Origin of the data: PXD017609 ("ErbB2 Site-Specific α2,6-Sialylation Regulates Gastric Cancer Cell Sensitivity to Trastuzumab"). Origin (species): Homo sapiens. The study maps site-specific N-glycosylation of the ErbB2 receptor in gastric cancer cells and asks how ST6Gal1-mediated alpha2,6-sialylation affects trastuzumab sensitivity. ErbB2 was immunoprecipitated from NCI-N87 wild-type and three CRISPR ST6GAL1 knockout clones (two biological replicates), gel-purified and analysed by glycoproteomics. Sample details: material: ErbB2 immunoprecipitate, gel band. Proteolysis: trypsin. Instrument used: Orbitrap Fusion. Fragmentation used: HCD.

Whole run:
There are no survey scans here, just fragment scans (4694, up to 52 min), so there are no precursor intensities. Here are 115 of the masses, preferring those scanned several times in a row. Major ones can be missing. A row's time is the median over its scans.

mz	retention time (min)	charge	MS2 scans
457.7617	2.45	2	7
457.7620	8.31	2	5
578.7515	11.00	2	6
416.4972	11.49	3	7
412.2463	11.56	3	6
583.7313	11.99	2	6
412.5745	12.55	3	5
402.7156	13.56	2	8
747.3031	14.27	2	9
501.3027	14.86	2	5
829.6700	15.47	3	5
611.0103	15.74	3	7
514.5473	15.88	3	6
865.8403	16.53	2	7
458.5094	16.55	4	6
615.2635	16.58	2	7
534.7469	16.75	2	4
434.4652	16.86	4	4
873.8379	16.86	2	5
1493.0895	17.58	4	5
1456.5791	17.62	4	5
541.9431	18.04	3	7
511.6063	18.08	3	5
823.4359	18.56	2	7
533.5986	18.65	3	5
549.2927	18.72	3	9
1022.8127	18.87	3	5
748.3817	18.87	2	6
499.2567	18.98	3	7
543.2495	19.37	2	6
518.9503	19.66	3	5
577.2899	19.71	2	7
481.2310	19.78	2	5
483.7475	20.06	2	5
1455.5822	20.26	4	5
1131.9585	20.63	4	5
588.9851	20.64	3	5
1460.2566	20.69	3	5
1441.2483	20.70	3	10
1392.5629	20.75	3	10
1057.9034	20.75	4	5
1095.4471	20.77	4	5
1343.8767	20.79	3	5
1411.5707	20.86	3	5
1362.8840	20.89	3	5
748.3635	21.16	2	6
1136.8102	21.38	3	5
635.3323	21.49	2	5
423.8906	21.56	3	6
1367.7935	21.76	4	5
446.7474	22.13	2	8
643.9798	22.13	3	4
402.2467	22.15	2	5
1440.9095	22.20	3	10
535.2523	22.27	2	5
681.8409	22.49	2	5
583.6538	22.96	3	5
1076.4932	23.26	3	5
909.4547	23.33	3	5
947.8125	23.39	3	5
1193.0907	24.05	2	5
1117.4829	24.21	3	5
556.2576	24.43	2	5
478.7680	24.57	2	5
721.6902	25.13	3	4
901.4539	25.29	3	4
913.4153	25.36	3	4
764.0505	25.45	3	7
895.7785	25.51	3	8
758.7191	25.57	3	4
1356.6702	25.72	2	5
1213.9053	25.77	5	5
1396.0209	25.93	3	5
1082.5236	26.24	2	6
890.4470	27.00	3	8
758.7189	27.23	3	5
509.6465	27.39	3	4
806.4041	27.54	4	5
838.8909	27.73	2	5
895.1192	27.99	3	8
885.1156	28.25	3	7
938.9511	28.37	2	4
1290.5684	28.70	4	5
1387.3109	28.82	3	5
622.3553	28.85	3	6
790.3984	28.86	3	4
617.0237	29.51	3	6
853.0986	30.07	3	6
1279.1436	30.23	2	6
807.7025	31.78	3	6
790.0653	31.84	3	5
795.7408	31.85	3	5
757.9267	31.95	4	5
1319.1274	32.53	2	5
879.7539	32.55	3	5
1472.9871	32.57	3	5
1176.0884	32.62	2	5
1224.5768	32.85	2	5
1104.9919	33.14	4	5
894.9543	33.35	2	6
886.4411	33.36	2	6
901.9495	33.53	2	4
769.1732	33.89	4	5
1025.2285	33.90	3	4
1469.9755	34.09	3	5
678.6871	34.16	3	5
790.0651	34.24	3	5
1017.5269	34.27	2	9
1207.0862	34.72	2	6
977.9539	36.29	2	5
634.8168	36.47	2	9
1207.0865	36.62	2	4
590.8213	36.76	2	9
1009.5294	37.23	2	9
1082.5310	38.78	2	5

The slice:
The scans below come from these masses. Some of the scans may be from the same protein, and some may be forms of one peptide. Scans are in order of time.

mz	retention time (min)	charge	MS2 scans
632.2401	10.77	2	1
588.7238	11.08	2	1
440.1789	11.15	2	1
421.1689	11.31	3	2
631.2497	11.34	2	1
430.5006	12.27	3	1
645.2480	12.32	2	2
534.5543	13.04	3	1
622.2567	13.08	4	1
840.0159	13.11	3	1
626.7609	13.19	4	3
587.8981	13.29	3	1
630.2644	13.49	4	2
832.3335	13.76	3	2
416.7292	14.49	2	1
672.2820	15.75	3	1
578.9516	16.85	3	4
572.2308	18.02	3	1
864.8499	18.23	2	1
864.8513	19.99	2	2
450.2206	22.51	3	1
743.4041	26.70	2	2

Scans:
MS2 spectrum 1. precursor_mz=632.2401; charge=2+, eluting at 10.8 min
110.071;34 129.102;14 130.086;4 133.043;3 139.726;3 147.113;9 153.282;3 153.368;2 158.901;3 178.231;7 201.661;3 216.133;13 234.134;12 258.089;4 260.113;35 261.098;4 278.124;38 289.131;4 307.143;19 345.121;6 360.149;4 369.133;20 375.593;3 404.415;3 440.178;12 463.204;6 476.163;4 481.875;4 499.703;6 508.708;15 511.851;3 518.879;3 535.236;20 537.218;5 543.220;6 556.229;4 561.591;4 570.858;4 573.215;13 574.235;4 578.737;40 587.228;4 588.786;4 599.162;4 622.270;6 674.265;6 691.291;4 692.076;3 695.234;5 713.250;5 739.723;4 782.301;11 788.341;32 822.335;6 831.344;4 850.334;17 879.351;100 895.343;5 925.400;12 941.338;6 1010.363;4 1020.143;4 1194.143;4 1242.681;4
Annotation: 147.113 y1 +K; 307.143 y2 +C[Carbamidomethyl]; 535.236 y4 +PM; 622.270 y5 +S; 782.301 y6 +C[Carbamidomethyl]; 879.351 y7 +P; 440.178 y7²⁺; 129.102 y1-H2O; 130.086 y1-NH3; 289.131 y2-H2O; 345.121 int. PC[Carbamidomethyl]S; 476.163 int. C[Carbamidomethyl]SPM; 573.215 int. PC[Carbamidomethyl]SPM; 110.071 Imm-H; 133.043 Imm-C(cam)
Call: AC[Carbamidomethyl]H[Oxidation]PC[Carbamidomethyl]SPMC[Carbamidomethyl]K
Estimated confidence: 55%
Other contenders: AC[Carbamidomethyl]HP[Oxidation]C[Carbamidomethyl]SPMC[Carbamidomethyl]K (prob. 10%); none of these (prob. 35%)
Source protein: Receptor tyrosine-protein kinase erbB-2 (ERBB2, P04626), if the peptide is right

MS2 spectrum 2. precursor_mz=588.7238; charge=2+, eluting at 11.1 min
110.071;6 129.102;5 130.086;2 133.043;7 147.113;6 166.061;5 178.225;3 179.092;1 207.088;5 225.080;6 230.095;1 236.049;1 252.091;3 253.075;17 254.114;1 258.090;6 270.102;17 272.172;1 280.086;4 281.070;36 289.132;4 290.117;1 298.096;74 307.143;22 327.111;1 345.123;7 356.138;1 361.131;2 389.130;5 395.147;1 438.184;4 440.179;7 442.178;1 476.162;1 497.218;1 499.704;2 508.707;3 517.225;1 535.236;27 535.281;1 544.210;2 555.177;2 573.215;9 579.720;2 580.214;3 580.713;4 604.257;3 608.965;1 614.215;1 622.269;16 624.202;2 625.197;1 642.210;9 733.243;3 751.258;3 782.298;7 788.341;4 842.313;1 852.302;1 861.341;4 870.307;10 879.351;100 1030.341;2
Annotation: 147.113 y1 +K; 307.143 y2 +C[Carbamidomethyl]; 438.184 y3 +M; 535.236 y4 +P; 622.269 y5 +S; 782.298 y6 +C[Carbamidomethyl]; 879.351 y7 +P; 440.179 y7²⁺; 508.707 y8²⁺ +H; 298.096 b2 +C[Carbamidomethyl]H; 395.147 b3 +P; 555.177 b4 +C[Carbamidomethyl]; 642.210 b5 +S; 870.307 b7 +PM; 1030.341 b8 +C[Carbamidomethyl]; 129.102 y1-H2O; 130.086 y1-NH3; 289.132 y2-H2O; 290.117 y2-NH3; 517.225 y4-H2O; 604.257 y5-H2O; 861.341 y7-H2O; 499.704 y8-H2O²⁺; 280.086 b2-H2O; 624.202 b5-H2O; 361.131 b6-H2O²⁺; 852.302 b7-H2O; 133.043 a1; 270.102 a2; 614.215 a5; 842.313 a7; 579.720 precursor-H2O²⁺; 580.214 precursor-NH3²⁺; 230.095 int. PC[Carbamidomethyl]-CO; 258.090 int. PC[Carbamidomethyl]; 327.111 int. PC[Carbamidomethyl]S-H2O; 345.123 int. PC[Carbamidomethyl]S; 389.130 int. PMC[Carbamidomethyl]; 442.178 int. PC[Carbamidomethyl]SP; 476.162 int. C[Carbamidomethyl]SPM; 573.215 int. PC[Carbamidomethyl]SPM; 733.243 int. PC[Carbamidomethyl]SPMC[Carbamidomethyl]; 110.071 Imm-H; 580.713 precursor-NH3²⁺ isotope
Call: C[Carbamidomethyl]HPC[Carbamidomethyl]SPMC[Carbamidomethyl]K
Estimated confidence: 99%
Source protein: Receptor tyrosine-protein kinase erbB-2 (ERBB2, P04626)

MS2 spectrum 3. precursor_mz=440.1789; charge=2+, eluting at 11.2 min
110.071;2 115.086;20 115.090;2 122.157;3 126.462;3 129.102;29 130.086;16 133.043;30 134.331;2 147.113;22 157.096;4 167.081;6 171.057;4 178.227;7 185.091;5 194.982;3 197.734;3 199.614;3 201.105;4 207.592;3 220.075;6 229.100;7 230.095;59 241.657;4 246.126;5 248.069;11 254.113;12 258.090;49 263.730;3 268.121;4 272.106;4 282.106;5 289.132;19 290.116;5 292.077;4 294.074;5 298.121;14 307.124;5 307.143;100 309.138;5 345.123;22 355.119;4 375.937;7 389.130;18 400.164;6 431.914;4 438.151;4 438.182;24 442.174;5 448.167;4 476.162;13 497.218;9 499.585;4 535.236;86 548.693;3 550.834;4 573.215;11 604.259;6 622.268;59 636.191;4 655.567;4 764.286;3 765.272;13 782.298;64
Against scan 2, the neutral mass is about 297.09 Da lighter. Shared peaks include scan 2's y1, y2, y3, y4, y5 and y6. Shifted by that mass: that scan's b4 to 258.090 (b2 here), b5 to 345.123 (b3 here), b7 to 573.215 (b5 here).
Annotation: 147.113 y1 +K; 307.143 y2 +C[Carbamidomethyl]; 438.182 y3 +M; 535.236 y4 +P; 268.121 y4²⁺; 622.268 y5 +S; 782.298 y6 +C[Carbamidomethyl]; 258.090 b2 +PC[Carbamidomethyl]; 345.123 b3 +S; 442.174 b4 +P; 573.215 b5 +M; 129.102 y1-H2O; 130.086 y1-NH3; 289.132 y2-H2O; 290.116 y2-NH3; 604.259 y5-H2O; 764.286 y6-H2O; 765.272 y6-NH3; 230.095 a2; 157.096 int. SP-CO; 167.081 int. SP-H2O; 185.091 int. SP; 201.105 int. PM-CO; 220.075 int. C[Carbamidomethyl]S-CO; 229.100 int. PM; 248.069 int. C[Carbamidomethyl]S; 292.077 int. MC[Carbamidomethyl]; 389.130 int. PMC[Carbamidomethyl]; 476.162 int. C[Carbamidomethyl]SPM; 133.043 Imm-C(cam)
Call: PC[Carbamidomethyl]SPMC[Carbamidomethyl]K
Estimated confidence: 99%
Source protein: Receptor tyrosine-protein kinase erbB-2 (ERBB2, P04626)

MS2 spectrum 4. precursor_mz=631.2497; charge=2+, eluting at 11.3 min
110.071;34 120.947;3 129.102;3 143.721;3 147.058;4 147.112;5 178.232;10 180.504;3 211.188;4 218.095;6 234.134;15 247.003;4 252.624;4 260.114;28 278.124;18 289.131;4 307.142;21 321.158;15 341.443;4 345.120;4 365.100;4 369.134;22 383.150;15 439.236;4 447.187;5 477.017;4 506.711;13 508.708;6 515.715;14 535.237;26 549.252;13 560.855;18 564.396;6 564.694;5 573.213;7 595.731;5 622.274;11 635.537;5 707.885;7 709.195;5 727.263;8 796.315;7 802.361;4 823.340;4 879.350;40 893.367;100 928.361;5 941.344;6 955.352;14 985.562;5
Compared with scan 2, the neutral mass is about 85.05 Da heavier. Recurring here: that scan's y1, y2, y4 and y5. Moved by the same mass: scan 2's b5 to 727.263 (b6 here), b7 to 955.352 (b8 here).
Annotation: 147.112 y1 +K; 307.142 y2 +C[Carbamidomethyl]; 535.237 y4 +PM; 622.274 y5 +S; 796.315 y6 +C[Propionamide]; 893.367 y7 +P; 447.187 y7²⁺; 515.715 y8²⁺ +H; 595.731 y9²⁺ +C[Carbamidomethyl]; 369.134 b3 +AC[Carbamidomethyl]H; 727.263 b6 +PC[Propionamide]S; 955.352 b8 +PM; 129.102 y1-H2O; 289.131 y2-H2O; 506.711 y8-H2O²⁺; 110.071 Imm-H
Call: AC[Carbamidomethyl]HPC[Propionamide]SPMC[Carbamidomethyl]K
Estimated confidence: 90%
Source protein: Receptor tyrosine-protein kinase erbB-2 (ERBB2, P04626)

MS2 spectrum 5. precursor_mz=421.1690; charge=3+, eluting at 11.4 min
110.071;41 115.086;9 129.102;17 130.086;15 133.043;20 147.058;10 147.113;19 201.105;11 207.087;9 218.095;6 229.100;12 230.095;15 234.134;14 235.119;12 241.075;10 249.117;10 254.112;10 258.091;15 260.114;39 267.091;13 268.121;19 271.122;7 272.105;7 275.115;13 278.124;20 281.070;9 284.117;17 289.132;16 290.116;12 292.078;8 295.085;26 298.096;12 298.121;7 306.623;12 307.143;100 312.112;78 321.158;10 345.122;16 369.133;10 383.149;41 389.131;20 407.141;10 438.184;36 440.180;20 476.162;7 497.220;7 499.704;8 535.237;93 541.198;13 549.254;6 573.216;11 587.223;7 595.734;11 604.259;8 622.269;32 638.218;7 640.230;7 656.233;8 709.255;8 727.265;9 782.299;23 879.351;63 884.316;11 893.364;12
The same neutral mass as scan 4, at another charge and at about the same time. A modification may sit on another residue here, which would move the fragments between the two sites. The peaks in common include scan 4's b6, y1, y2, y4, y5 and y9²⁺.
Annotation: 147.113 y1 +K; 307.143 y2 +C[Carbamidomethyl]; 438.184 y3 +M; 535.237 y4 +P; 268.121 y4²⁺; 622.269 y5 +S; 782.299 y6 +C[Carbamidomethyl]; 879.351 y7 +P; 440.180 y7²⁺; 595.734 y9²⁺ +C[Propionamide]H; 383.149 b3 +AC[Propionamide]H; 640.230 b5 +PC[Carbamidomethyl]; 727.265 b6 +S; 129.102 y1-H2O; 130.086 y1-NH3; 289.132 y2-H2O; 290.116 y2-NH3; 604.259 y5-H2O; 499.704 y8-H2O²⁺; 587.223 y9-NH3²⁺; 709.255 b6-H2O; 218.095 a2; 201.105 int. PM-CO; 229.100 int. PM; 230.095 int. PC[Carbamidomethyl]-CO; 235.119 int. HP; 258.091 int. PC[Carbamidomethyl]; 284.117 int. C[Propionamide]H-CO; 292.078 int. MC[Carbamidomethyl]; 312.112 int. C[Propionamide]H; 345.122 int. PC[Carbamidomethyl]S; 389.131 int. PMC[Carbamidomethyl]; 476.162 int. C[Carbamidomethyl]SPM; 573.216 int. PC[Carbamidomethyl]SPM; 110.071 Imm-H; 133.043 Imm-C(cam)
Call: AC[Propionamide]HPC[Carbamidomethyl]SPMC[Carbamidomethyl]K
Estimated confidence: 75%
Other contenders: none of these (prob. 25%)
Source protein: Receptor tyrosine-protein kinase erbB-2 (ERBB2, P04626), if the peptide is right

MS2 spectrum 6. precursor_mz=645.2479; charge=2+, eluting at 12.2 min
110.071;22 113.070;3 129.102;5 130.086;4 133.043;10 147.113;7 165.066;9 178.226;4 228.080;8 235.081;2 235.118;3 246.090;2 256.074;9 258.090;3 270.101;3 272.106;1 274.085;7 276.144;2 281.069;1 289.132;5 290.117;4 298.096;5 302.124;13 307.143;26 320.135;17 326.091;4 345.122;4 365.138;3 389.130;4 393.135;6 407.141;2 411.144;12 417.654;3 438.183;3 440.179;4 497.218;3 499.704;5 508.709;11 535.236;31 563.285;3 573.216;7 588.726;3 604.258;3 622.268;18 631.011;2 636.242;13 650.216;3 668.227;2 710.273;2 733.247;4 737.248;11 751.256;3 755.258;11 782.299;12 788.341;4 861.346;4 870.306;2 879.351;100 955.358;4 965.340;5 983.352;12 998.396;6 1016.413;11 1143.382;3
Against scan 4, this peptide measures about 28.00 Da heavier. Recurring here: that scan's y1, y2, y4 and y5. Moved by the same mass: scan 4's b6 to 755.258, b8 to 983.352.
Annotation: 147.113 y1 +K; 307.143 y2 +C[Carbamidomethyl]; 438.183 y3 +M; 535.236 y4 +P; 622.268 y5 +S; 782.299 y6 +C[Carbamidomethyl]; 879.351 y7 +P; 440.179 y7²⁺; 1016.413 y8 +H; 508.709 y8²⁺; 588.726 y9²⁺ +C[Carbamidomethyl]; 274.085 b2 +[Acetyl]-AC[Carbamidomethyl]; 411.144 b3 +H; 668.227 b5 +PC[Carbamidomethyl]; 755.258 b6 +S; 983.352 b8 +PM; 1143.382 b9 +C[Carbamidomethyl]; 129.102 y1-H2O; 130.086 y1-NH3; 289.132 y2-H2O; 290.117 y2-NH3; 604.258 y5-H2O; 861.346 y7-H2O; 998.396 y8-H2O; 499.704 y8-H2O²⁺; 256.074 b2-H2O; 393.135 b3-H2O; 650.216 b5-H2O; 737.248 b6-H2O; 417.654 b7-H2O²⁺; 965.340 b8-H2O; 246.090 a2; 955.358 a8; 636.242 precursor-H2O²⁺; 235.118 int. HP; 258.090 int. PC[Carbamidomethyl]; 270.101 int. C[Carbamidomethyl]H-CO; 298.096 int. C[Carbamidomethyl]H; 345.122 int. PC[Carbamidomethyl]S; 389.130 int. PMC[Carbamidomethyl]; 573.216 int. PC[Carbamidomethyl]SPM; 733.247 int. PC[Carbamidomethyl]SPMC[Carbamidomethyl]; 110.071 Imm-H; 133.043 Imm-C(cam)
Call: [Acetyl]-AC[Carbamidomethyl]HPC[Carbamidomethyl]SPMC[Carbamidomethyl]K
Estimated confidence: 85%
Other contenders: none of these (prob. 15%)
Source protein: Receptor tyrosine-protein kinase erbB-2 (ERBB2, P04626)

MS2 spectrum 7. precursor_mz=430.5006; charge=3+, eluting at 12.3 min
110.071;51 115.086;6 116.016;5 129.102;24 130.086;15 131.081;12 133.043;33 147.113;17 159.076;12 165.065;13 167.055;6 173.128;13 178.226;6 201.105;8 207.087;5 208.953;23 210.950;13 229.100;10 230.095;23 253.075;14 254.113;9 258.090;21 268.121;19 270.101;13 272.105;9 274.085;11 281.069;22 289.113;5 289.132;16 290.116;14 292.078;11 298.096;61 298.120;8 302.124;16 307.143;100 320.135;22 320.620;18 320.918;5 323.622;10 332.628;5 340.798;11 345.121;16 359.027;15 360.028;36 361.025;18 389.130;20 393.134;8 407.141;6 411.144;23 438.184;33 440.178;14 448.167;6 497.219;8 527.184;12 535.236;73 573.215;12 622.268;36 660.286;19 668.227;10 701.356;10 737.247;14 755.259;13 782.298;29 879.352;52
Same neutral mass as scan 6, in a different charge state and at about the same time. Recurring here: scan 6's y1, y2, y3, y4, y5, y6, y7 and y7²⁺.
Annotation: 147.113 y1 +K; 307.143 y2 +C[Carbamidomethyl]; 438.184 y3 +M; 535.236 y4 +P; 268.121 y4²⁺; 622.268 y5 +S; 782.298 y6 +C[Carbamidomethyl]; 879.352 y7 +P; 440.178 y7²⁺; 274.085 b2 +[Acetyl]-AC[Carbamidomethyl]; 411.144 b3 +H; 668.227 b5 +PC[Carbamidomethyl]; 755.259 b6 +S; 129.102 y1-H2O; 130.086 y1-NH3; 289.132 y2-H2O; 290.116 y2-NH3; 393.134 b3-H2O; 737.247 b6-H2O; 201.105 int. PM-CO; 229.100 int. PM; 230.095 int. PC[Carbamidomethyl]-CO; 258.090 int. PC[Carbamidomethyl]; 270.101 int. C[Carbamidomethyl]H-CO; 292.078 int. MC[Carbamidomethyl]; 298.096 int. C[Carbamidomethyl]H; 345.121 int. PC[Carbamidomethyl]S; 389.130 int. PMC[Carbamidomethyl]; 573.215 int. PC[Carbamidomethyl]SPM; 110.071 Imm-H; 133.043 Imm-C(cam)
Call: [Acetyl]-AC[Carbamidomethyl]HPC[Carbamidomethyl]SPMC[Carbamidomethyl]K
Estimated confidence: 85%
Other contenders: none of these (prob. 15%)
Source protein: Receptor tyrosine-protein kinase erbB-2 (ERBB2, P04626)

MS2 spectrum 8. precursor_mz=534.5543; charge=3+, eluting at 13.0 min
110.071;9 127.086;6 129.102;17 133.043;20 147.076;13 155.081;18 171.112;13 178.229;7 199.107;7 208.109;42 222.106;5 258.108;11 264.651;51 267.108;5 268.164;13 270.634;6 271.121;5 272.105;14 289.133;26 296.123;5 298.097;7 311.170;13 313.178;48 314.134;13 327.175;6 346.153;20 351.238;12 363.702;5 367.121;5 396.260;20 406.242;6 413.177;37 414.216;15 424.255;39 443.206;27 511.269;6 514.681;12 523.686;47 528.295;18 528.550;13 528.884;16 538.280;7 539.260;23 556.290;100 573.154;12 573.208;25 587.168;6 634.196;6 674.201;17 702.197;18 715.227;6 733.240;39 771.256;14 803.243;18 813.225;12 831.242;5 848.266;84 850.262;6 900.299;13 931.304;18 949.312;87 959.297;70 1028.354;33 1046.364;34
Annotation: 147.076 y1 +Q; 413.177 y3 +HE; 573.208 y4 +C[Carbamidomethyl]; 733.240 y5 +C[Carbamidomethyl]; 367.121 y5²⁺; 848.266 y6 +D; 949.312 y7 +T; 1046.364 y8 +P; 523.686 y8²⁺; 289.133 b2 +C[Carbamidomethyl]K; 346.153 b3 +G; 443.206 b4 +P; 222.106 b4²⁺; 556.290 b5 +L; 327.175 b6²⁺ +P; 258.108 y2-H2O; 715.227 y5-H2O; 831.242 y6-NH3; 931.304 y7-H2O; 1028.354 y8-H2O; 514.681 y8-H2O²⁺; 271.121 b2-H2O; 272.105 b2-NH3; 538.280 b5-H2O; 539.260 b5-NH3; 133.043 a1; 528.295 a5; 528.550 precursor-H2O³⁺; 127.086 int. GP-CO; 155.081 int. GP; 171.112 int. PT-CO; 199.107 int. PT; 267.108 int. HE; 268.164 int. GPL; 296.123 int. PTD-H2O; 298.097 int. C[Carbamidomethyl]H; 314.134 int. PTD; 396.260 int. KGPL; 573.154 int. DC[Carbamidomethyl]C[Carbamidomethyl]H; 587.168 int. C[Carbamidomethyl]C[Carbamidomethyl]HE; 634.196 int. PTDC[Carbamidomethyl]C[Carbamidomethyl]; 771.256 int. PTDC[Carbamidomethyl]C[Carbamidomethyl]H; 110.071 Imm-H; 528.884 precursor-H2O³⁺ isotope
Call: C[Carbamidomethyl]KGPLPTDC[Carbamidomethyl]C[Carbamidomethyl]HEQ
Estimated confidence: 99%
Source protein: Receptor tyrosine-protein kinase erbB-2 (ERBB2, P04626)

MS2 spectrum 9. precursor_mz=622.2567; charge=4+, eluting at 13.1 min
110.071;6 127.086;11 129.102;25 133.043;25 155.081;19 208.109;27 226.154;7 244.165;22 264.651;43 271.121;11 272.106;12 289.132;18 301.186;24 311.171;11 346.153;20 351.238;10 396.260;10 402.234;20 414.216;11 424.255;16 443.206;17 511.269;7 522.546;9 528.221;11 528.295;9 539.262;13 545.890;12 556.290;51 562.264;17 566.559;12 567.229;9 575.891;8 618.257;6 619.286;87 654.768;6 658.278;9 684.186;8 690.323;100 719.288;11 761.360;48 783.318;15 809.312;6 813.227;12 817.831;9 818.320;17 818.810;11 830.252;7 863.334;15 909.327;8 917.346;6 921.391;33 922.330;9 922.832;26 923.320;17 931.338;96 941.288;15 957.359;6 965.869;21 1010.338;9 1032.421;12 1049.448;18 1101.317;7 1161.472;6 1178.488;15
Annotation: 244.165 y2 +PK; 301.186 y3 +G; 402.234 y4 +T; 562.264 y5 +C[Carbamidomethyl]; 619.286 y6 +G; 690.323 y7 +A; 761.360 y8 +A; 921.391 y9 +C[Carbamidomethyl]; 1049.448 y10 +Q; 1178.488 y11 +E; 658.278 y12²⁺ +H; 917.346 y16²⁺; 965.869 y17²⁺ +P; 289.132 b2 +C[Carbamidomethyl]K; 346.153 b3 +G; 443.206 b4 +P; 556.290 b5 +L; 654.768 b11²⁺; 719.288 b12²⁺ +E; 783.318 b13²⁺ +Q; 522.546 b13³⁺; 863.334 b14²⁺ +C[Carbamidomethyl]; 575.891 b14³⁺; 129.102 y1-H2O; 226.154 y2-H2O; 1032.421 y10-NH3; 1161.472 y11-NH3; 957.359 y17-NH3²⁺; 271.121 b2-H2O; 272.106 b2-NH3; 539.262 b5-NH3; 133.043 a1; 528.295 a5; 127.086 int. GP-CO; 155.081 int. GP; 396.260 int. KGPL; 110.071 Imm-H
Call: C[Carbamidomethyl]KGPLPT[Dehydrated]DC[Carbamidomethyl]C[Carbamidomethyl]HEQC[Carbamidomethyl]AAGC[Carbamidomethyl]TGPK
Estimated confidence: 45%
Other contenders: C[Carbamidomethyl]KGPLPTD[Dehydrated]C[Carbamidomethyl]C[Carbamidomethyl]HEQC[Carbamidomethyl]AAGC[Carbamidomethyl]TGPK (prob. 45%)
Source protein: Receptor tyrosine-protein kinase erbB-2 (ERBB2, P04626)

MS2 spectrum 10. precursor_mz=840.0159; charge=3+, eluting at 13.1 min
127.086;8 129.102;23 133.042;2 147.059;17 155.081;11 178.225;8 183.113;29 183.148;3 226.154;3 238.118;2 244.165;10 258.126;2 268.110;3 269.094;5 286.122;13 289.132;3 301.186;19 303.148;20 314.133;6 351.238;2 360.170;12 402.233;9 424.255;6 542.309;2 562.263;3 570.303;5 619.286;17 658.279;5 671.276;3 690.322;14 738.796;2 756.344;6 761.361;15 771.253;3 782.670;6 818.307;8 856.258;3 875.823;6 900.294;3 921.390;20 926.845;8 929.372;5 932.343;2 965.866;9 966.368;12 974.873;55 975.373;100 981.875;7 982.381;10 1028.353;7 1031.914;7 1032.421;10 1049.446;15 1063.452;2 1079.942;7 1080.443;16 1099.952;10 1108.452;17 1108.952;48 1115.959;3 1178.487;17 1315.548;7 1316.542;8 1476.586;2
Annotation: 244.165 y2 +PK; 301.186 y3 +G; 402.233 y4 +T; 562.263 y5 +C[Carbamidomethyl]; 619.286 y6 +G; 690.322 y7 +A; 761.361 y8 +A; 921.390 y9 +C[Carbamidomethyl]; 1049.446 y10 +Q; 1178.487 y11 +E; 1315.548 y12 +H; 658.279 y12²⁺; 818.307 y14²⁺ +C[Carbamidomethyl]C[Carbamidomethyl]; 875.823 y15²⁺ +D; 974.873 y17²⁺ +PT; 1079.942 y19²⁺ +PL; 1108.452 y20²⁺ +G; 303.148 b2 +C[Carbamidomethyl]K[Methyl]; 360.170 b3 +G; 570.303 b5 +PL; 129.102 y1-H2O; 226.154 y2-H2O; 1032.421 y10-NH3; 965.866 y17-H2O²⁺; 966.368 y17-NH3²⁺; 286.122 b2-NH3; 133.042 a1; 542.309 a5; 127.086 int. GP-CO; 155.081 int. GP; 314.133 int. PTD; 771.253 int. PTDC[Carbamidomethyl]C[Carbamidomethyl]H; 975.373 y17²⁺ isotope; 1080.443 y19²⁺ isotope; 1316.542 y12 isotope
Call: C[Carbamidomethyl]K[Methyl]GPLPTDC[Carbamidomethyl]C[Carbamidomethyl]HEQC[Carbamidomethyl]AAGC[Carbamidomethyl]TGPK
Estimated confidence: 90%
Source protein: Receptor tyrosine-protein kinase erbB-2 (ERBB2, P04626)

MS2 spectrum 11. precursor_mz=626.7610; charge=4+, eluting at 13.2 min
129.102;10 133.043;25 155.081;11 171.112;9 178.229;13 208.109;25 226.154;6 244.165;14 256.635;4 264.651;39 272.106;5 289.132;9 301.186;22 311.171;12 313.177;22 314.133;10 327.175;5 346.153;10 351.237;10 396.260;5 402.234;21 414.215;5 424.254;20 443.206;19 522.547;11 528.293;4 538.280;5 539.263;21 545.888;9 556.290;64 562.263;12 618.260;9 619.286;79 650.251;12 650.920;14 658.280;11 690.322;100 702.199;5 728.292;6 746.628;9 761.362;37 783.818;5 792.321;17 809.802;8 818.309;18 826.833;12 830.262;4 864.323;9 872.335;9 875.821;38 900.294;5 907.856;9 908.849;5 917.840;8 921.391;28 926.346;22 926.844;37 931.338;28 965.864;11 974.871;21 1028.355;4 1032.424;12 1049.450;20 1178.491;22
Against scan 10, this peptide measures about 14.01 Da lighter. The peaks in common include scan 10's y8, y9, y10, y11, y12²⁺, y14²⁺, y15²⁺ and y17²⁺. Shifted by that mass: scan 10's b2 to 289.132, b3 to 346.153, b5 to 556.290.
Annotation: 244.165 y2 +PK; 301.186 y3 +G; 402.234 y4 +T; 562.263 y5 +C[Carbamidomethyl]; 619.286 y6 +G; 690.322 y7 +A; 761.362 y8 +A; 921.391 y9 +C[Carbamidomethyl]; 1049.450 y10 +Q; 1178.491 y11 +E; 658.280 y12²⁺ +H; 818.309 y14²⁺ +C[Carbamidomethyl]C[Carbamidomethyl]; 875.821 y15²⁺ +D; 926.346 y16²⁺ +T; 974.871 y17²⁺ +P; 650.251 y17³⁺; 289.132 b2 +C[Carbamidomethyl]K; 346.153 b3 +G; 443.206 b4 +P; 556.290 b5 +L; 327.175 b6²⁺ +P; 728.292 b12²⁺; 792.321 b13²⁺ +Q; 872.335 b14²⁺ +C[Carbamidomethyl]; 907.856 b15²⁺ +A; 129.102 y1-H2O; 226.154 y2-H2O; 1032.424 y10-NH3; 809.802 y14-NH3²⁺; 917.840 y16-NH3²⁺; 965.864 y17-H2O²⁺; 272.106 b2-NH3; 538.280 b5-H2O; 539.263 b5-NH3; 133.043 a1; 528.293 a5; 155.081 int. GP; 314.133 int. PTD; 396.260 int. KGPL; 926.844 y16²⁺ isotope
Call: C[Carbamidomethyl]KGPLPTDC[Carbamidomethyl]C[Carbamidomethyl]HEQC[Carbamidomethyl]AAGC[Carbamidomethyl]TGPK
Estimated confidence: 99%
Source protein: Receptor tyrosine-protein kinase erbB-2 (ERBB2, P04626)

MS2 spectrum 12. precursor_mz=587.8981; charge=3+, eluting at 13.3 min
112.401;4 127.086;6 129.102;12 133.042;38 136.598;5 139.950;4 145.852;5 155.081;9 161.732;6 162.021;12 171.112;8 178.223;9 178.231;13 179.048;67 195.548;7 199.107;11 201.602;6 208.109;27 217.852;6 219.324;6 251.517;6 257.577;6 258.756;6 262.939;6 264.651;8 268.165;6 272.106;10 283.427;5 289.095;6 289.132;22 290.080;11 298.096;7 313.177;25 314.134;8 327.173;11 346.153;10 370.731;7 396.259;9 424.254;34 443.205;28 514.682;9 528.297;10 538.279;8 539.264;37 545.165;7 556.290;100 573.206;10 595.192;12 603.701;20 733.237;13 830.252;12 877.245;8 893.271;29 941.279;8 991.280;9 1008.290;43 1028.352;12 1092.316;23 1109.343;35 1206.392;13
Compared with scan 8, this peptide measures about 160.03 Da heavier. Recurring here: scan 8's b2, b3, b4, b5 and b6²⁺. Shifted by that mass: scan 8's y3 to 573.206 (y4 here), y4 to 733.237 (y5 here), y5 to 893.271 (y6 here), y6 to 1008.290 (y7 here), y7 to 1109.343 (y8 here).
Annotation: 179.048 y1 +C[Carbamidomethyl]; 573.206 y4 +HEQ; 733.237 y5 +C[Carbamidomethyl]; 893.271 y6 +C[Carbamidomethyl]; 1008.290 y7 +D; 1109.343 y8 +T; 1206.392 y9 +P; 603.701 y9²⁺; 289.132 b2 +C[Carbamidomethyl]K; 346.153 b3 +G; 443.205 b4 +P; 556.290 b5 +L; 327.173 b6²⁺ +P; 289.095 y2-H2O; 290.080 y2-NH3; 1092.316 y8-NH3; 595.192 y9-NH3²⁺; 272.106 b2-NH3; 538.279 b5-H2O; 539.264 b5-NH3; 133.042 a1; 528.297 a5; 127.086 int. GP-CO; 155.081 int. GP; 171.112 int. PT-CO; 199.107 int. PT; 268.165 int. GPL; 298.096 int. C[Carbamidomethyl]H; 314.134 int. PTD; 396.259 int. KGPL
Call: C[Carbamidomethyl]KGPLPTDC[Carbamidomethyl]C[Carbamidomethyl]HEQC[Carbamidomethyl]
Estimated confidence: 99%
Source protein: Receptor tyrosine-protein kinase erbB-2 (ERBB2, P04626)

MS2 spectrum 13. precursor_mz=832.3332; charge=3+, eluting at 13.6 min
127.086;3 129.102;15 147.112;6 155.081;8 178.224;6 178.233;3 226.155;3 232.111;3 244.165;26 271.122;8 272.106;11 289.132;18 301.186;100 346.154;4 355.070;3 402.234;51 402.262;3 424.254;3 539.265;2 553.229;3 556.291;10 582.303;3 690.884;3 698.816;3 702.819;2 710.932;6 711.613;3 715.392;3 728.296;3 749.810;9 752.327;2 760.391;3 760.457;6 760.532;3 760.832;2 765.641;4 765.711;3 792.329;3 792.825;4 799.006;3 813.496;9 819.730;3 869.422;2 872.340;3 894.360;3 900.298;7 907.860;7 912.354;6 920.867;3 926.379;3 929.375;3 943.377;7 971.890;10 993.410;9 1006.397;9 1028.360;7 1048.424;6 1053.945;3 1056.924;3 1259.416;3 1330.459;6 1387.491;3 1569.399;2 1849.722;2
Compared with scan 11, the neutral mass is about 9.04 Da lighter. Recurring here: scan 11's b5, b12²⁺, b13²⁺, b14²⁺, b15²⁺, y2, y3 and y4. Moved by the same mass: that scan's y5 to 553.229, y8 to 752.327, y9 to 912.354.
Annotation: 147.112 y1 +K; 244.165 y2 +P; 301.186 y3 +G; 402.234 y4 +T; 553.229 y5 +C[Trioxidation]; 752.327 y8 +AAG; 912.354 y9 +C[Carbamidomethyl]; 289.132 b2 +C[Carbamidomethyl]K; 346.154 b3 +G; 556.291 b5 +PL; 869.422 b8 +PTD; 728.296 b12²⁺; 792.329 b13²⁺ +Q; 872.340 b14²⁺ +C[Carbamidomethyl]; 907.860 b15²⁺ +A; 943.377 b16²⁺ +A; 971.890 b17²⁺ +G; 129.102 y1-H2O; 226.155 y2-H2O; 271.122 b2-H2O; 272.106 b2-NH3; 539.265 b5-NH3; 127.086 int. GP-CO; 155.081 int. GP; 792.825 b13²⁺ isotope
Call: C[Carbamidomethyl]KGPLPTDC[Carbamidomethyl]C[Carbamidomethyl]HEQC[Carbamidomethyl]AAGC[Trioxidation]TGPK
Estimated confidence: 90%
Source protein: Receptor tyrosine-protein kinase erbB-2 (ERBB2, P04626)

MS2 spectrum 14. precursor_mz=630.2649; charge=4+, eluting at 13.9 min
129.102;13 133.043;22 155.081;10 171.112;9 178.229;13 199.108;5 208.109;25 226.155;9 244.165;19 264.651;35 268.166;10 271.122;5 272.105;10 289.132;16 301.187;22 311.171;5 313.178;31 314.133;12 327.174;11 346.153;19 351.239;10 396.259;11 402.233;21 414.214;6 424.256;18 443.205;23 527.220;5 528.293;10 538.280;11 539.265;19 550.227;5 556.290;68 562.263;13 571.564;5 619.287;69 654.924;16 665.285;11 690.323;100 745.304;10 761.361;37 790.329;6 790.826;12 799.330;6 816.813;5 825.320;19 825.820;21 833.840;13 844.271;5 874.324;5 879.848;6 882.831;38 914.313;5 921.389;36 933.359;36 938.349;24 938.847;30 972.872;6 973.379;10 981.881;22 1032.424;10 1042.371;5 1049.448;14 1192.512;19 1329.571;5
The same neutral mass as scan 10, at another charge. A modification may sit on another residue here, which would move the fragments between the two sites. The peaks in common include that scan's y3, y4, y5, y6, y7, y8, y9 and y10.
Annotation: 244.165 y2 +PK; 301.187 y3 +G; 402.233 y4 +T; 562.263 y5 +C[Carbamidomethyl]; 619.287 y6 +G; 690.323 y7 +A; 761.361 y8 +A; 921.389 y9 +C[Carbamidomethyl]; 1049.448 y10 +Q; 1192.512 y11 +E[Methyl]; 1329.571 y12 +H; 665.285 y12²⁺; 745.304 y13²⁺ +C[Carbamidomethyl]; 825.320 y14²⁺ +C[Carbamidomethyl]; 882.831 y15²⁺ +D; 933.359 y16²⁺ +T; 981.881 y17²⁺ +P; 654.924 y17³⁺; 289.132 b2 +C[Carbamidomethyl]K; 346.153 b3 +G; 443.205 b4 +P; 556.290 b5 +L; 327.174 b6²⁺ +P; 799.330 b13²⁺; 129.102 y1-H2O; 226.155 y2-H2O; 1032.424 y10-NH3; 816.813 y14-NH3²⁺; 874.324 y15-NH3²⁺; 972.872 y17-H2O²⁺; 973.379 y17-NH3²⁺; 271.122 b2-H2O; 272.105 b2-NH3; 538.280 b5-H2O; 539.265 b5-NH3; 790.329 b13-H2O²⁺; 790.826 b13-NH3²⁺; 133.043 a1; 528.293 a5; 155.081 int. GP; 171.112 int. PT-CO; 199.108 int. PT; 268.166 int. GPL; 314.133 int. PTD; 396.259 int. KGPL; 825.820 y14²⁺ isotope
Call: C[Carbamidomethyl]KGPLPTDC[Carbamidomethyl]C[Carbamidomethyl]HE[Methyl]QC[Carbamidomethyl]AAGC[Carbamidomethyl]TGPK
Estimated confidence: 90%
Source protein: Receptor tyrosine-protein kinase erbB-2 (ERBB2, P04626)

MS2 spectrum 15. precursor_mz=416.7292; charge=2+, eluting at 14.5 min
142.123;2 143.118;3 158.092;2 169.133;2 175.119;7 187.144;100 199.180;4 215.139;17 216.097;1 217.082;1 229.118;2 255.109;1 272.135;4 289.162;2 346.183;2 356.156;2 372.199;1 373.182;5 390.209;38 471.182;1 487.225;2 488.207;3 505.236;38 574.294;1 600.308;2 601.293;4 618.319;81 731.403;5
Annotation: 175.119 y1 +R; 289.162 y2 +N; 390.209 y3 +T; 505.236 y4 +D; 618.319 y5 +I; 731.403 y6 +L; 215.139 b2 +TL; 158.092 y1-NH3; 272.135 y2-NH3; 372.199 y3-H2O; 373.182 y3-NH3; 487.225 y4-H2O; 488.207 y4-NH3; 600.308 y5-H2O; 601.293 y5-NH3; 187.144 a2; 216.097 int. TN; 217.082 int. DT; 229.118 int. ID
Call: TLIDTNR
Estimated confidence: 99%
Source protein: Receptor tyrosine-protein kinase erbB-2 (ERBB2, P04626)

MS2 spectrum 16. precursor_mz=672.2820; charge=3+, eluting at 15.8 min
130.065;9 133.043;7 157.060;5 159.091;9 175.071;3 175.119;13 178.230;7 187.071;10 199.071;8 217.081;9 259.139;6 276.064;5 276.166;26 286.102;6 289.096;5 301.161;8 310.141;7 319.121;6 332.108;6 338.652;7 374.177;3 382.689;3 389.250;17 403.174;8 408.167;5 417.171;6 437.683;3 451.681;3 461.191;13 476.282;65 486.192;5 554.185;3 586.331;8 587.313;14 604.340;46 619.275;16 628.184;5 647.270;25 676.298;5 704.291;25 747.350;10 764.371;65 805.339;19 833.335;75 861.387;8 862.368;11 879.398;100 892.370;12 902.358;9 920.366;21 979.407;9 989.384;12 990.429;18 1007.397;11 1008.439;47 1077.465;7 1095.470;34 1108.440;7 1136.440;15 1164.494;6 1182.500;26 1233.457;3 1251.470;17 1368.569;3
Annotation: 175.119 y1 +R; 276.166 y2 +T; 389.250 y3 +L; 476.282 y4 +S; 604.340 y5 +Q; 764.371 y6 +C[Carbamidomethyl]; 382.689 y6²⁺; 879.398 y7 +D; 1008.439 y8 +E; 1095.470 y9 +S; 1182.500 y10 +S; 1368.569 y12 +GE; 979.407 y16²⁺; 301.161 b3 +GSR; 461.191 b4 +C[Carbamidomethyl]; 647.270 b5 +W; 704.291 b6 +G; 833.335 b7 +E; 417.171 b7²⁺; 920.366 b8 +S; 1007.397 b9 +S; 1136.440 b10 +E; 1251.470 b11 +D; 259.139 y2-NH3; 586.331 y5-H2O; 587.313 y5-NH3; 747.350 y6-NH3; 374.177 y6-NH3²⁺; 861.387 y7-H2O; 862.368 y7-NH3; 990.429 y8-H2O; 1077.465 y9-H2O; 1164.494 y10-H2O; 408.167 b7-H2O²⁺; 902.358 b8-H2O; 451.681 b8-H2O²⁺; 989.384 b9-H2O; 1233.457 b11-H2O; 619.275 a5; 676.298 a6; 805.339 a7; 892.370 a8; 1108.440 a10; 157.060 int. SS-H2O; 175.071 int. SS; 187.071 int. GE; 199.071 int. ES-H2O; 217.081 int. ES; 276.064 int. DC[Carbamidomethyl]; 289.096 int. C[Carbamidomethyl]Q; 332.108 int. SED; 133.043 Imm-C(cam); 159.091 Imm-W
Call: GSRC[Carbamidomethyl]WGESSEDC[Carbamidomethyl]QSLTR
Estimated confidence: 99%
Source protein: Receptor tyrosine-protein kinase erbB-2 (ERBB2, P04626)

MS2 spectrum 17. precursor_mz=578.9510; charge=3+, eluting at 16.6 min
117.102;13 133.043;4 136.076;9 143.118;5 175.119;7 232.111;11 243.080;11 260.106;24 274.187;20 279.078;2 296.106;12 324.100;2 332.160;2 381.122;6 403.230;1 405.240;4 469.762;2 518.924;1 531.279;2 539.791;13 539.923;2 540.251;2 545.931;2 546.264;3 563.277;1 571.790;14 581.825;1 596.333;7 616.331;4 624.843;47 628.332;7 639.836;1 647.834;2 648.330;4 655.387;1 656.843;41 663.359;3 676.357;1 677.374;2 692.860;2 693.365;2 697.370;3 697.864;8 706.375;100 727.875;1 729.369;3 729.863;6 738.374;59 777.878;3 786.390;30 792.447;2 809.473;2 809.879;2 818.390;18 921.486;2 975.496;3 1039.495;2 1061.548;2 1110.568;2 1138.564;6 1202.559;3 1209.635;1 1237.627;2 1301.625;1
Annotation: 175.119 y1 +R; 274.187 y2 +V; 403.230 y3 +E; 809.473 y6 +HLR; 405.240 y6²⁺; 469.762 y7²⁺ +E; 571.790 y9²⁺ +GM[Oxidation]; 628.332 y10²⁺ +L; 656.843 y11²⁺ +G; 738.374 y12²⁺ +Y; 818.390 y13²⁺ +C[Carbamidomethyl]; 545.931 y13³⁺; 260.106 b2 +VC[Carbamidomethyl]; 655.387 y5-NH3; 792.447 y6-NH3; 921.486 y7-NH3; 539.791 y9-CH4SO²⁺; 563.277 y9-NH3²⁺; 596.333 y10-CH4SO²⁺; 624.843 y11-CH4SO²⁺; 647.834 y11-H2O²⁺; 648.330 y11-NH3²⁺; 706.375 y12-CH4SO²⁺; 729.369 y12-H2O²⁺; 729.863 y12-NH3²⁺; 786.390 y13-CH4SO²⁺; 809.879 y13-NH3²⁺; 232.111 a2; 296.106 int. C[Carbamidomethyl]Y-CO; 324.100 int. C[Carbamidomethyl]Y; 381.122 int. C[Carbamidomethyl]YG; 133.043 Imm-C(cam); 136.076 Imm-Y; 546.264 y13³⁺ isotope
Call: VC[Carbamidomethyl]YGLGM[Oxidation]EHLREVR
Estimated confidence: 99%
Source protein: Receptor tyrosine-protein kinase erbB-2 (ERBB2, P04626)

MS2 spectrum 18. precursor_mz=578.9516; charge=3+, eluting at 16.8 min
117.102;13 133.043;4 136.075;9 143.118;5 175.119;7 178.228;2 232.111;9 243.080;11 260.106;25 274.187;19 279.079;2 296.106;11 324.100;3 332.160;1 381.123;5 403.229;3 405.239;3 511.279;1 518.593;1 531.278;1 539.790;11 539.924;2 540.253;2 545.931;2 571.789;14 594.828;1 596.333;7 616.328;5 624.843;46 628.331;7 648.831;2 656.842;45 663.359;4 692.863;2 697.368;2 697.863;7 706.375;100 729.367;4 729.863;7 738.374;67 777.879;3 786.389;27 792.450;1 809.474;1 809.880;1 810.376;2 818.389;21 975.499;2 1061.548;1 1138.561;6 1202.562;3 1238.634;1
Same precursor as scan 17 and at about the same time. Shared peaks include that scan's y6, y6²⁺, y9²⁺, y10²⁺, y11²⁺, y12²⁺, y13²⁺ and y13³⁺.
Annotation: 175.119 y1 +R; 274.187 y2 +V; 403.229 y3 +E; 809.474 y6 +HLR; 405.239 y6²⁺; 571.789 y9²⁺ +GM[Oxidation]E; 628.331 y10²⁺ +L; 656.842 y11²⁺ +G; 738.374 y12²⁺ +Y; 818.389 y13²⁺ +C[Carbamidomethyl]; 545.931 y13³⁺; 260.106 b2 +VC[Carbamidomethyl]; 792.450 y6-NH3; 539.790 y9-CH4SO²⁺; 1238.634 y10-NH3; 596.333 y10-CH4SO²⁺; 624.843 y11-CH4SO²⁺; 706.375 y12-CH4SO²⁺; 729.367 y12-H2O²⁺; 729.863 y12-NH3²⁺; 786.389 y13-CH4SO²⁺; 809.880 y13-NH3²⁺; 232.111 a2; 296.106 int. C[Carbamidomethyl]Y-CO; 324.100 int. C[Carbamidomethyl]Y; 381.123 int. C[Carbamidomethyl]YG; 133.043 Imm-C(cam); 136.075 Imm-Y; 810.376 y13-NH3²⁺ isotope
Call: VC[Carbamidomethyl]YGLGM[Oxidation]EHLREVR
Estimated confidence: 99%
Source protein: Receptor tyrosine-protein kinase erbB-2 (ERBB2, P04626)

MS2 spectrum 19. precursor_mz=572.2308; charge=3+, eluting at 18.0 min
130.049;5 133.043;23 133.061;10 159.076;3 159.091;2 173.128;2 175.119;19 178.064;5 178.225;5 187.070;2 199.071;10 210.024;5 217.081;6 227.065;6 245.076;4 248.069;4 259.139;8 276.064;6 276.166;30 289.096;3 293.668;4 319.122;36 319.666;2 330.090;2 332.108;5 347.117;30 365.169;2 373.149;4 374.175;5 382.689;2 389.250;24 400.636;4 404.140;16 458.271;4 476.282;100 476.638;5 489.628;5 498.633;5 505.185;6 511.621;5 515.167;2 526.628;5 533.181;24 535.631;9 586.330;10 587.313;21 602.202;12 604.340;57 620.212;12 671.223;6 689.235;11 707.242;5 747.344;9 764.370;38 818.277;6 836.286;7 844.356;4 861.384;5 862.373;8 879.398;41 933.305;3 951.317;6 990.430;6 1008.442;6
Against scan 16, this peptide measures about 300.15 Da lighter. Recurring here: that scan's y2, y3, y4, y5, y6, y6²⁺, y7 and y8. Shifted by that mass: scan 16's b5 to 347.117 (b2 here), b6 to 404.140 (b3 here), b7 to 533.181 (b4 here), b8 to 620.212 (b5 here), b9 to 707.242 (b6 here).
Annotation: 175.119 y1 +R; 276.166 y2 +T; 389.250 y3 +L; 476.282 y4 +S; 604.340 y5 +Q; 764.370 y6 +C[Carbamidomethyl]; 382.689 y6²⁺; 879.398 y7 +D; 1008.442 y8 +E; 347.117 b2 +C[Carbamidomethyl]W; 404.140 b3 +G; 533.181 b4 +E; 620.212 b5 +S; 707.242 b6 +S; 836.286 b7 +E; 951.317 b8 +D; 259.139 y2-NH3; 458.271 y4-H2O; 586.330 y5-H2O; 587.313 y5-NH3; 293.668 y5-H2O²⁺; 747.344 y6-NH3; 374.175 y6-NH3²⁺; 861.384 y7-H2O; 862.373 y7-NH3; 990.430 y8-H2O; 515.167 b4-H2O; 602.202 b5-H2O; 689.235 b6-H2O; 818.277 b7-H2O; 933.305 b8-H2O; 133.043 a1; 319.122 a2; 505.185 a4; 159.076 int. GE-CO; 187.070 int. GE; 199.071 int. ES-H2O; 217.081 int. ES; 227.065 int. ED-H2O; 245.076 int. ED; 248.069 int. DC[Carbamidomethyl]-CO; 276.064 int. DC[Carbamidomethyl]; 289.096 int. C[Carbamidomethyl]Q; 332.108 int. SED; 373.149 int. WGE; 159.091 Imm-W
Call: C[Carbamidomethyl]WGESSEDC[Carbamidomethyl]QSLTR
Estimated confidence: 99%
Source protein: Receptor tyrosine-protein kinase erbB-2 (ERBB2, P04626)

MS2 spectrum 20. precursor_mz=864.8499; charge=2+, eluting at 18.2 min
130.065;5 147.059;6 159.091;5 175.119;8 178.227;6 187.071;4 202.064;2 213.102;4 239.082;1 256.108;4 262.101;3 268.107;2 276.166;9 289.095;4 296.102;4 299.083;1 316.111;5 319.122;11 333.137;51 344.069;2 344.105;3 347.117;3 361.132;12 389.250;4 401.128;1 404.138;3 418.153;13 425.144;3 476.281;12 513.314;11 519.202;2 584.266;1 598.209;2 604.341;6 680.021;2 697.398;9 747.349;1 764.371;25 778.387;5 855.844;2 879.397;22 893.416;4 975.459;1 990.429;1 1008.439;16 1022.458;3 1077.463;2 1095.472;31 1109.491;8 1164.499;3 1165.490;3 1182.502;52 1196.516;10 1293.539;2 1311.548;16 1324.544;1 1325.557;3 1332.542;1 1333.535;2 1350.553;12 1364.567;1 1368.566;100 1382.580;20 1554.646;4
Against scan 19, this peptide measures about 14.01 Da heavier. Recurring here: that scan's y1, y2, y3, y4, y5, y6, y7 and y8. Shifted by that mass: scan 19's b2 to 361.132, b3 to 418.153.
Annotation: 175.119 y1 +R; 276.166 y2 +T; 389.250 y3 +L; 476.281 y4 +S; 604.341 y5 +Q; 764.371 y6 +C[Carbamidomethyl]; 879.397 y7 +D; 1008.439 y8 +E; 1095.472 y9 +S; 1182.502 y10 +S; 1311.548 y11 +E; 1368.566 y12 +G; 1554.646 y13 +W; 361.132 b2 +C[Propionamide]W; 418.153 b3 +G; 747.349 y6-NH3; 990.429 y8-H2O; 1077.463 y9-H2O; 1164.499 y10-H2O; 1293.539 y11-H2O; 1350.553 y12-H2O; 147.059 a1; 333.137 a2; 855.844 precursor-H2O²⁺; 187.071 int. GE; 289.095 int. C[Carbamidomethyl]Q; 159.091 Imm-W
Call: C[Propionamide]WGESSEDC[Carbamidomethyl]QSLTR
Estimated confidence: 90%
Source protein: Receptor tyrosine-protein kinase erbB-2 (ERBB2, P04626)

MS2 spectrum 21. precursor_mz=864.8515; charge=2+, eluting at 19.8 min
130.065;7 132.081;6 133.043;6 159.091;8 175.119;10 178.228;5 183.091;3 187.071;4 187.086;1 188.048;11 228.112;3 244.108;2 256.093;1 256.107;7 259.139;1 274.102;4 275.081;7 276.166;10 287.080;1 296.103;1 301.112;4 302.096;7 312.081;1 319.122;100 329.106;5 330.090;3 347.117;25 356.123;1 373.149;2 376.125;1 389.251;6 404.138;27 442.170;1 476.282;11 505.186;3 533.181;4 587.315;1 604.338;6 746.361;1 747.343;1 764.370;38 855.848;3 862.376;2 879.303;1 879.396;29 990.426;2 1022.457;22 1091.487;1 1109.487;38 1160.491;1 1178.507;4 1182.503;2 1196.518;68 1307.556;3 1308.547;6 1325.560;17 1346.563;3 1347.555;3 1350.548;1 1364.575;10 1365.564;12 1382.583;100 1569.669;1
Compared with scan 19, this peptide measures about 14.02 Da heavier. Recurring here: that scan's b4, y1, y2, y3, y4, y5, y6 and y7. Shifted by that mass: scan 19's y8 to 1022.457.
Annotation: 175.119 y1 +R; 276.166 y2 +T; 389.251 y3 +L; 476.282 y4 +S; 604.338 y5 +Q; 764.370 y6 +C[Carbamidomethyl]; 879.396 y7 +D; 1022.457 y8 +E[Methyl]; 1109.487 y9 +S; 1196.518 y10 +S; 1325.560 y11 +E; 1382.583 y12 +G; 347.117 b2 +C[Carbamidomethyl]W; 404.138 b3 +G; 533.181 b4 +E; 259.139 y2-NH3; 587.315 y5-NH3; 746.361 y6-H2O; 747.343 y6-NH3; 862.376 y7-NH3; 1178.507 y10-H2O; 1307.556 y11-H2O; 1364.575 y12-H2O; 1365.564 y12-NH3; 329.106 b2-H2O; 133.043 a1; 319.122 a2; 505.186 a4; 855.848 precursor-H2O²⁺; 187.071 int. GE; 244.108 int. WG; 256.093 int. GES-H2O; 274.102 int. GES; 373.149 int. WGE; 376.125 int. C[Carbamidomethyl]QS; 159.091 Imm-W
Call: C[Carbamidomethyl]WGESSE[Methyl]DC[Carbamidomethyl]QSLTR
Estimated confidence: 90%
Source protein: Receptor tyrosine-protein kinase erbB-2 (ERBB2, P04626)

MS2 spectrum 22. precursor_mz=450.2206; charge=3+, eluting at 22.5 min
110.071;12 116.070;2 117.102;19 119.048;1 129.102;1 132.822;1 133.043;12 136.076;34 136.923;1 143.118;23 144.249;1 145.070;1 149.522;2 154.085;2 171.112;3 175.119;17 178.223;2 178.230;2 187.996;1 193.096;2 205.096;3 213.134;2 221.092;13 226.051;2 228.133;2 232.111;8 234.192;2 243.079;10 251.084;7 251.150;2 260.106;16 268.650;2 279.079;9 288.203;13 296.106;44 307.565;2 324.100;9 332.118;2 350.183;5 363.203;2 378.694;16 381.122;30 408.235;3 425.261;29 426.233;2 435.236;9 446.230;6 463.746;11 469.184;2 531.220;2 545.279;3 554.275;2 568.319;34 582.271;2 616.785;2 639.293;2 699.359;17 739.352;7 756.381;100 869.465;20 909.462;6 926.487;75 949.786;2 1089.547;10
Against scan 17, this peptide measures about 386.19 Da lighter. The peaks in common include scan 17's b2 and y1. Shifted by that mass, divided by the ion's charge: scan 17's y9²⁺ to 378.694 (y6²⁺ here), y10²⁺ to 435.236 (y7²⁺ here), y11²⁺ to 463.746 (y8²⁺ here), y12²⁺ to 545.279 (y9²⁺ here).
Annotation: 175.119 y1 +R; 288.203 y2 +L; 425.261 y3 +H; 213.134 y3²⁺; 568.319 y4 +E[Methyl]; 699.359 y5 +M; 350.183 y5²⁺; 756.381 y6 +G; 378.694 y6²⁺; 869.465 y7 +L; 435.236 y7²⁺; 926.487 y8 +G; 463.746 y8²⁺; 1089.547 y9 +Y; 545.279 y9²⁺; 260.106 b2 +VC[Carbamidomethyl]; 408.235 y3-NH3; 739.352 y6-NH3; 426.233 y7-H2O²⁺; 909.462 y8-NH3; 616.785 y10-NH3²⁺; 232.111 a2; 143.118 int. GL-CO; 171.112 int. GL; 193.096 int. YG-CO; 221.092 int. YG; 228.133 int. GLG; 251.150 int. HL; 296.106 int. C[Carbamidomethyl]Y-CO; 324.100 int. C[Carbamidomethyl]Y; 381.122 int. C[Carbamidomethyl]YG; 469.184 int. GME[Methyl]H; 110.071 Imm-H; 133.043 Imm-C(cam); 136.076 Imm-Y
Call: VC[Carbamidomethyl]YGLGME[Methyl]HLR
Estimated confidence: 90%
Source protein: Receptor tyrosine-protein kinase erbB-2 (ERBB2, P04626)

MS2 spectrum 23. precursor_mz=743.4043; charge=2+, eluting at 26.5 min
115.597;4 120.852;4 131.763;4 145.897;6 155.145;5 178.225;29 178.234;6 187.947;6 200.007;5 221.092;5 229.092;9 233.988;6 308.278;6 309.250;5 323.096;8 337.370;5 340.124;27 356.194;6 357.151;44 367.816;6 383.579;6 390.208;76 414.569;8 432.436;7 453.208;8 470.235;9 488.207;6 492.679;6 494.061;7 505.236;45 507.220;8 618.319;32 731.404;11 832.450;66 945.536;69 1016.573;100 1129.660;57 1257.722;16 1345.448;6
Against scan 15, the neutral mass is about 653.35 Da heavier. The peaks in common include scan 15's y3, y4, y5 and y6.
Annotation: 390.208 y3 +TNR; 505.236 y4 +D; 618.319 y5 +I; 731.404 y6 +L; 832.450 y7 +T; 945.536 y8 +L; 1016.573 y9 +A; 1129.660 y10 +L; 1257.722 y11 +Q; 229.092 b2 +NN; 357.151 b3 +Q; 470.235 b4 +L; 488.207 y4-NH3; 340.124 b3-NH3; 453.208 b4-NH3; 356.194 int. NQL
Call: NNQLALTLIDTNR
Estimated confidence: 99%
Source protein: Receptor tyrosine-protein kinase erbB-2 (ERBB2, P04626)

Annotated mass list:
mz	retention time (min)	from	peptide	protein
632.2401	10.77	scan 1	AC[Carbamidomethyl]H[Oxidation]PC[Carbamidomethyl]SPMC[Carbamidomethyl]K (uncertain)	ERBB2, if the peptide is right
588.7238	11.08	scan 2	C[Carbamidomethyl]HPC[Carbamidomethyl]SPMC[Carbamidomethyl]K	ERBB2
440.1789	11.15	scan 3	PC[Carbamidomethyl]SPMC[Carbamidomethyl]K	ERBB2
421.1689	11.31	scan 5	AC[Propionamide]HPC[Carbamidomethyl]SPMC[Carbamidomethyl]K (uncertain)	ERBB2, if the peptide is right
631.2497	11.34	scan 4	AC[Carbamidomethyl]HPC[Propionamide]SPMC[Carbamidomethyl]K	ERBB2
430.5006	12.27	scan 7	[Acetyl]-AC[Carbamidomethyl]HPC[Carbamidomethyl]SPMC[Carbamidomethyl]K	ERBB2
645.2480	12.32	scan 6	[Acetyl]-AC[Carbamidomethyl]HPC[Carbamidomethyl]SPMC[Carbamidomethyl]K	ERBB2
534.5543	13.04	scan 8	C[Carbamidomethyl]KGPLPTDC[Carbamidomethyl]C[Carbamidomethyl]HEQ	ERBB2
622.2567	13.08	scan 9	C[Carbamidomethyl]KGPLPT[Dehydrated]DC[Carbamidomethyl]C[Carbamidomethyl]HEQC[Carbamidomethyl]AAGC[Carbamidomethyl]TGPK (site uncertain)	ERBB2
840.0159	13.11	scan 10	C[Carbamidomethyl]K[Methyl]GPLPTDC[Carbamidomethyl]C[Carbamidomethyl]HEQC[Carbamidomethyl]AAGC[Carbamidomethyl]TGPK	ERBB2
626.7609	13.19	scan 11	C[Carbamidomethyl]KGPLPTDC[Carbamidomethyl]C[Carbamidomethyl]HEQC[Carbamidomethyl]AAGC[Carbamidomethyl]TGPK	ERBB2
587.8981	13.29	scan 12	C[Carbamidomethyl]KGPLPTDC[Carbamidomethyl]C[Carbamidomethyl]HEQC[Carbamidomethyl]	ERBB2
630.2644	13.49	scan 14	C[Carbamidomethyl]KGPLPTDC[Carbamidomethyl]C[Carbamidomethyl]HE[Methyl]QC[Carbamidomethyl]AAGC[Carbamidomethyl]TGPK	ERBB2
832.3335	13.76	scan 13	C[Carbamidomethyl]KGPLPTDC[Carbamidomethyl]C[Carbamidomethyl]HEQC[Carbamidomethyl]AAGC[Trioxidation]TGPK	ERBB2
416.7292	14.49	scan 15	TLIDTNR	ERBB2
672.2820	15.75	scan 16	GSRC[Carbamidomethyl]WGESSEDC[Carbamidomethyl]QSLTR	ERBB2
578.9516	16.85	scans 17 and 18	VC[Carbamidomethyl]YGLGM[Oxidation]EHLREVR	ERBB2
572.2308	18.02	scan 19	C[Carbamidomethyl]WGESSEDC[Carbamidomethyl]QSLTR	ERBB2
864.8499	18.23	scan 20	C[Propionamide]WGESSEDC[Carbamidomethyl]QSLTR	ERBB2
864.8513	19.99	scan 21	C[Carbamidomethyl]WGESSE[Methyl]DC[Carbamidomethyl]QSLTR	ERBB2
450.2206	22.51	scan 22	VC[Carbamidomethyl]YGLGME[Methyl]HLR	ERBB2
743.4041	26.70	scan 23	NNQLALTLIDTNR	ERBB2

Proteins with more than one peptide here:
- Scans 2, 3, 4, 6, 7, 8, 9, 10, 11, 12, 13, 14, 15, 16, 17, 18, 19, 20, 21, 22 and 23: 12 peptides of Receptor tyrosine-protein kinase erbB-2 (ERBB2, P04626). These scans cover residues 176-188, 191-217, 227-248 and 341-354 of its 1255 residues. Scans 1 and 5 may belong here too.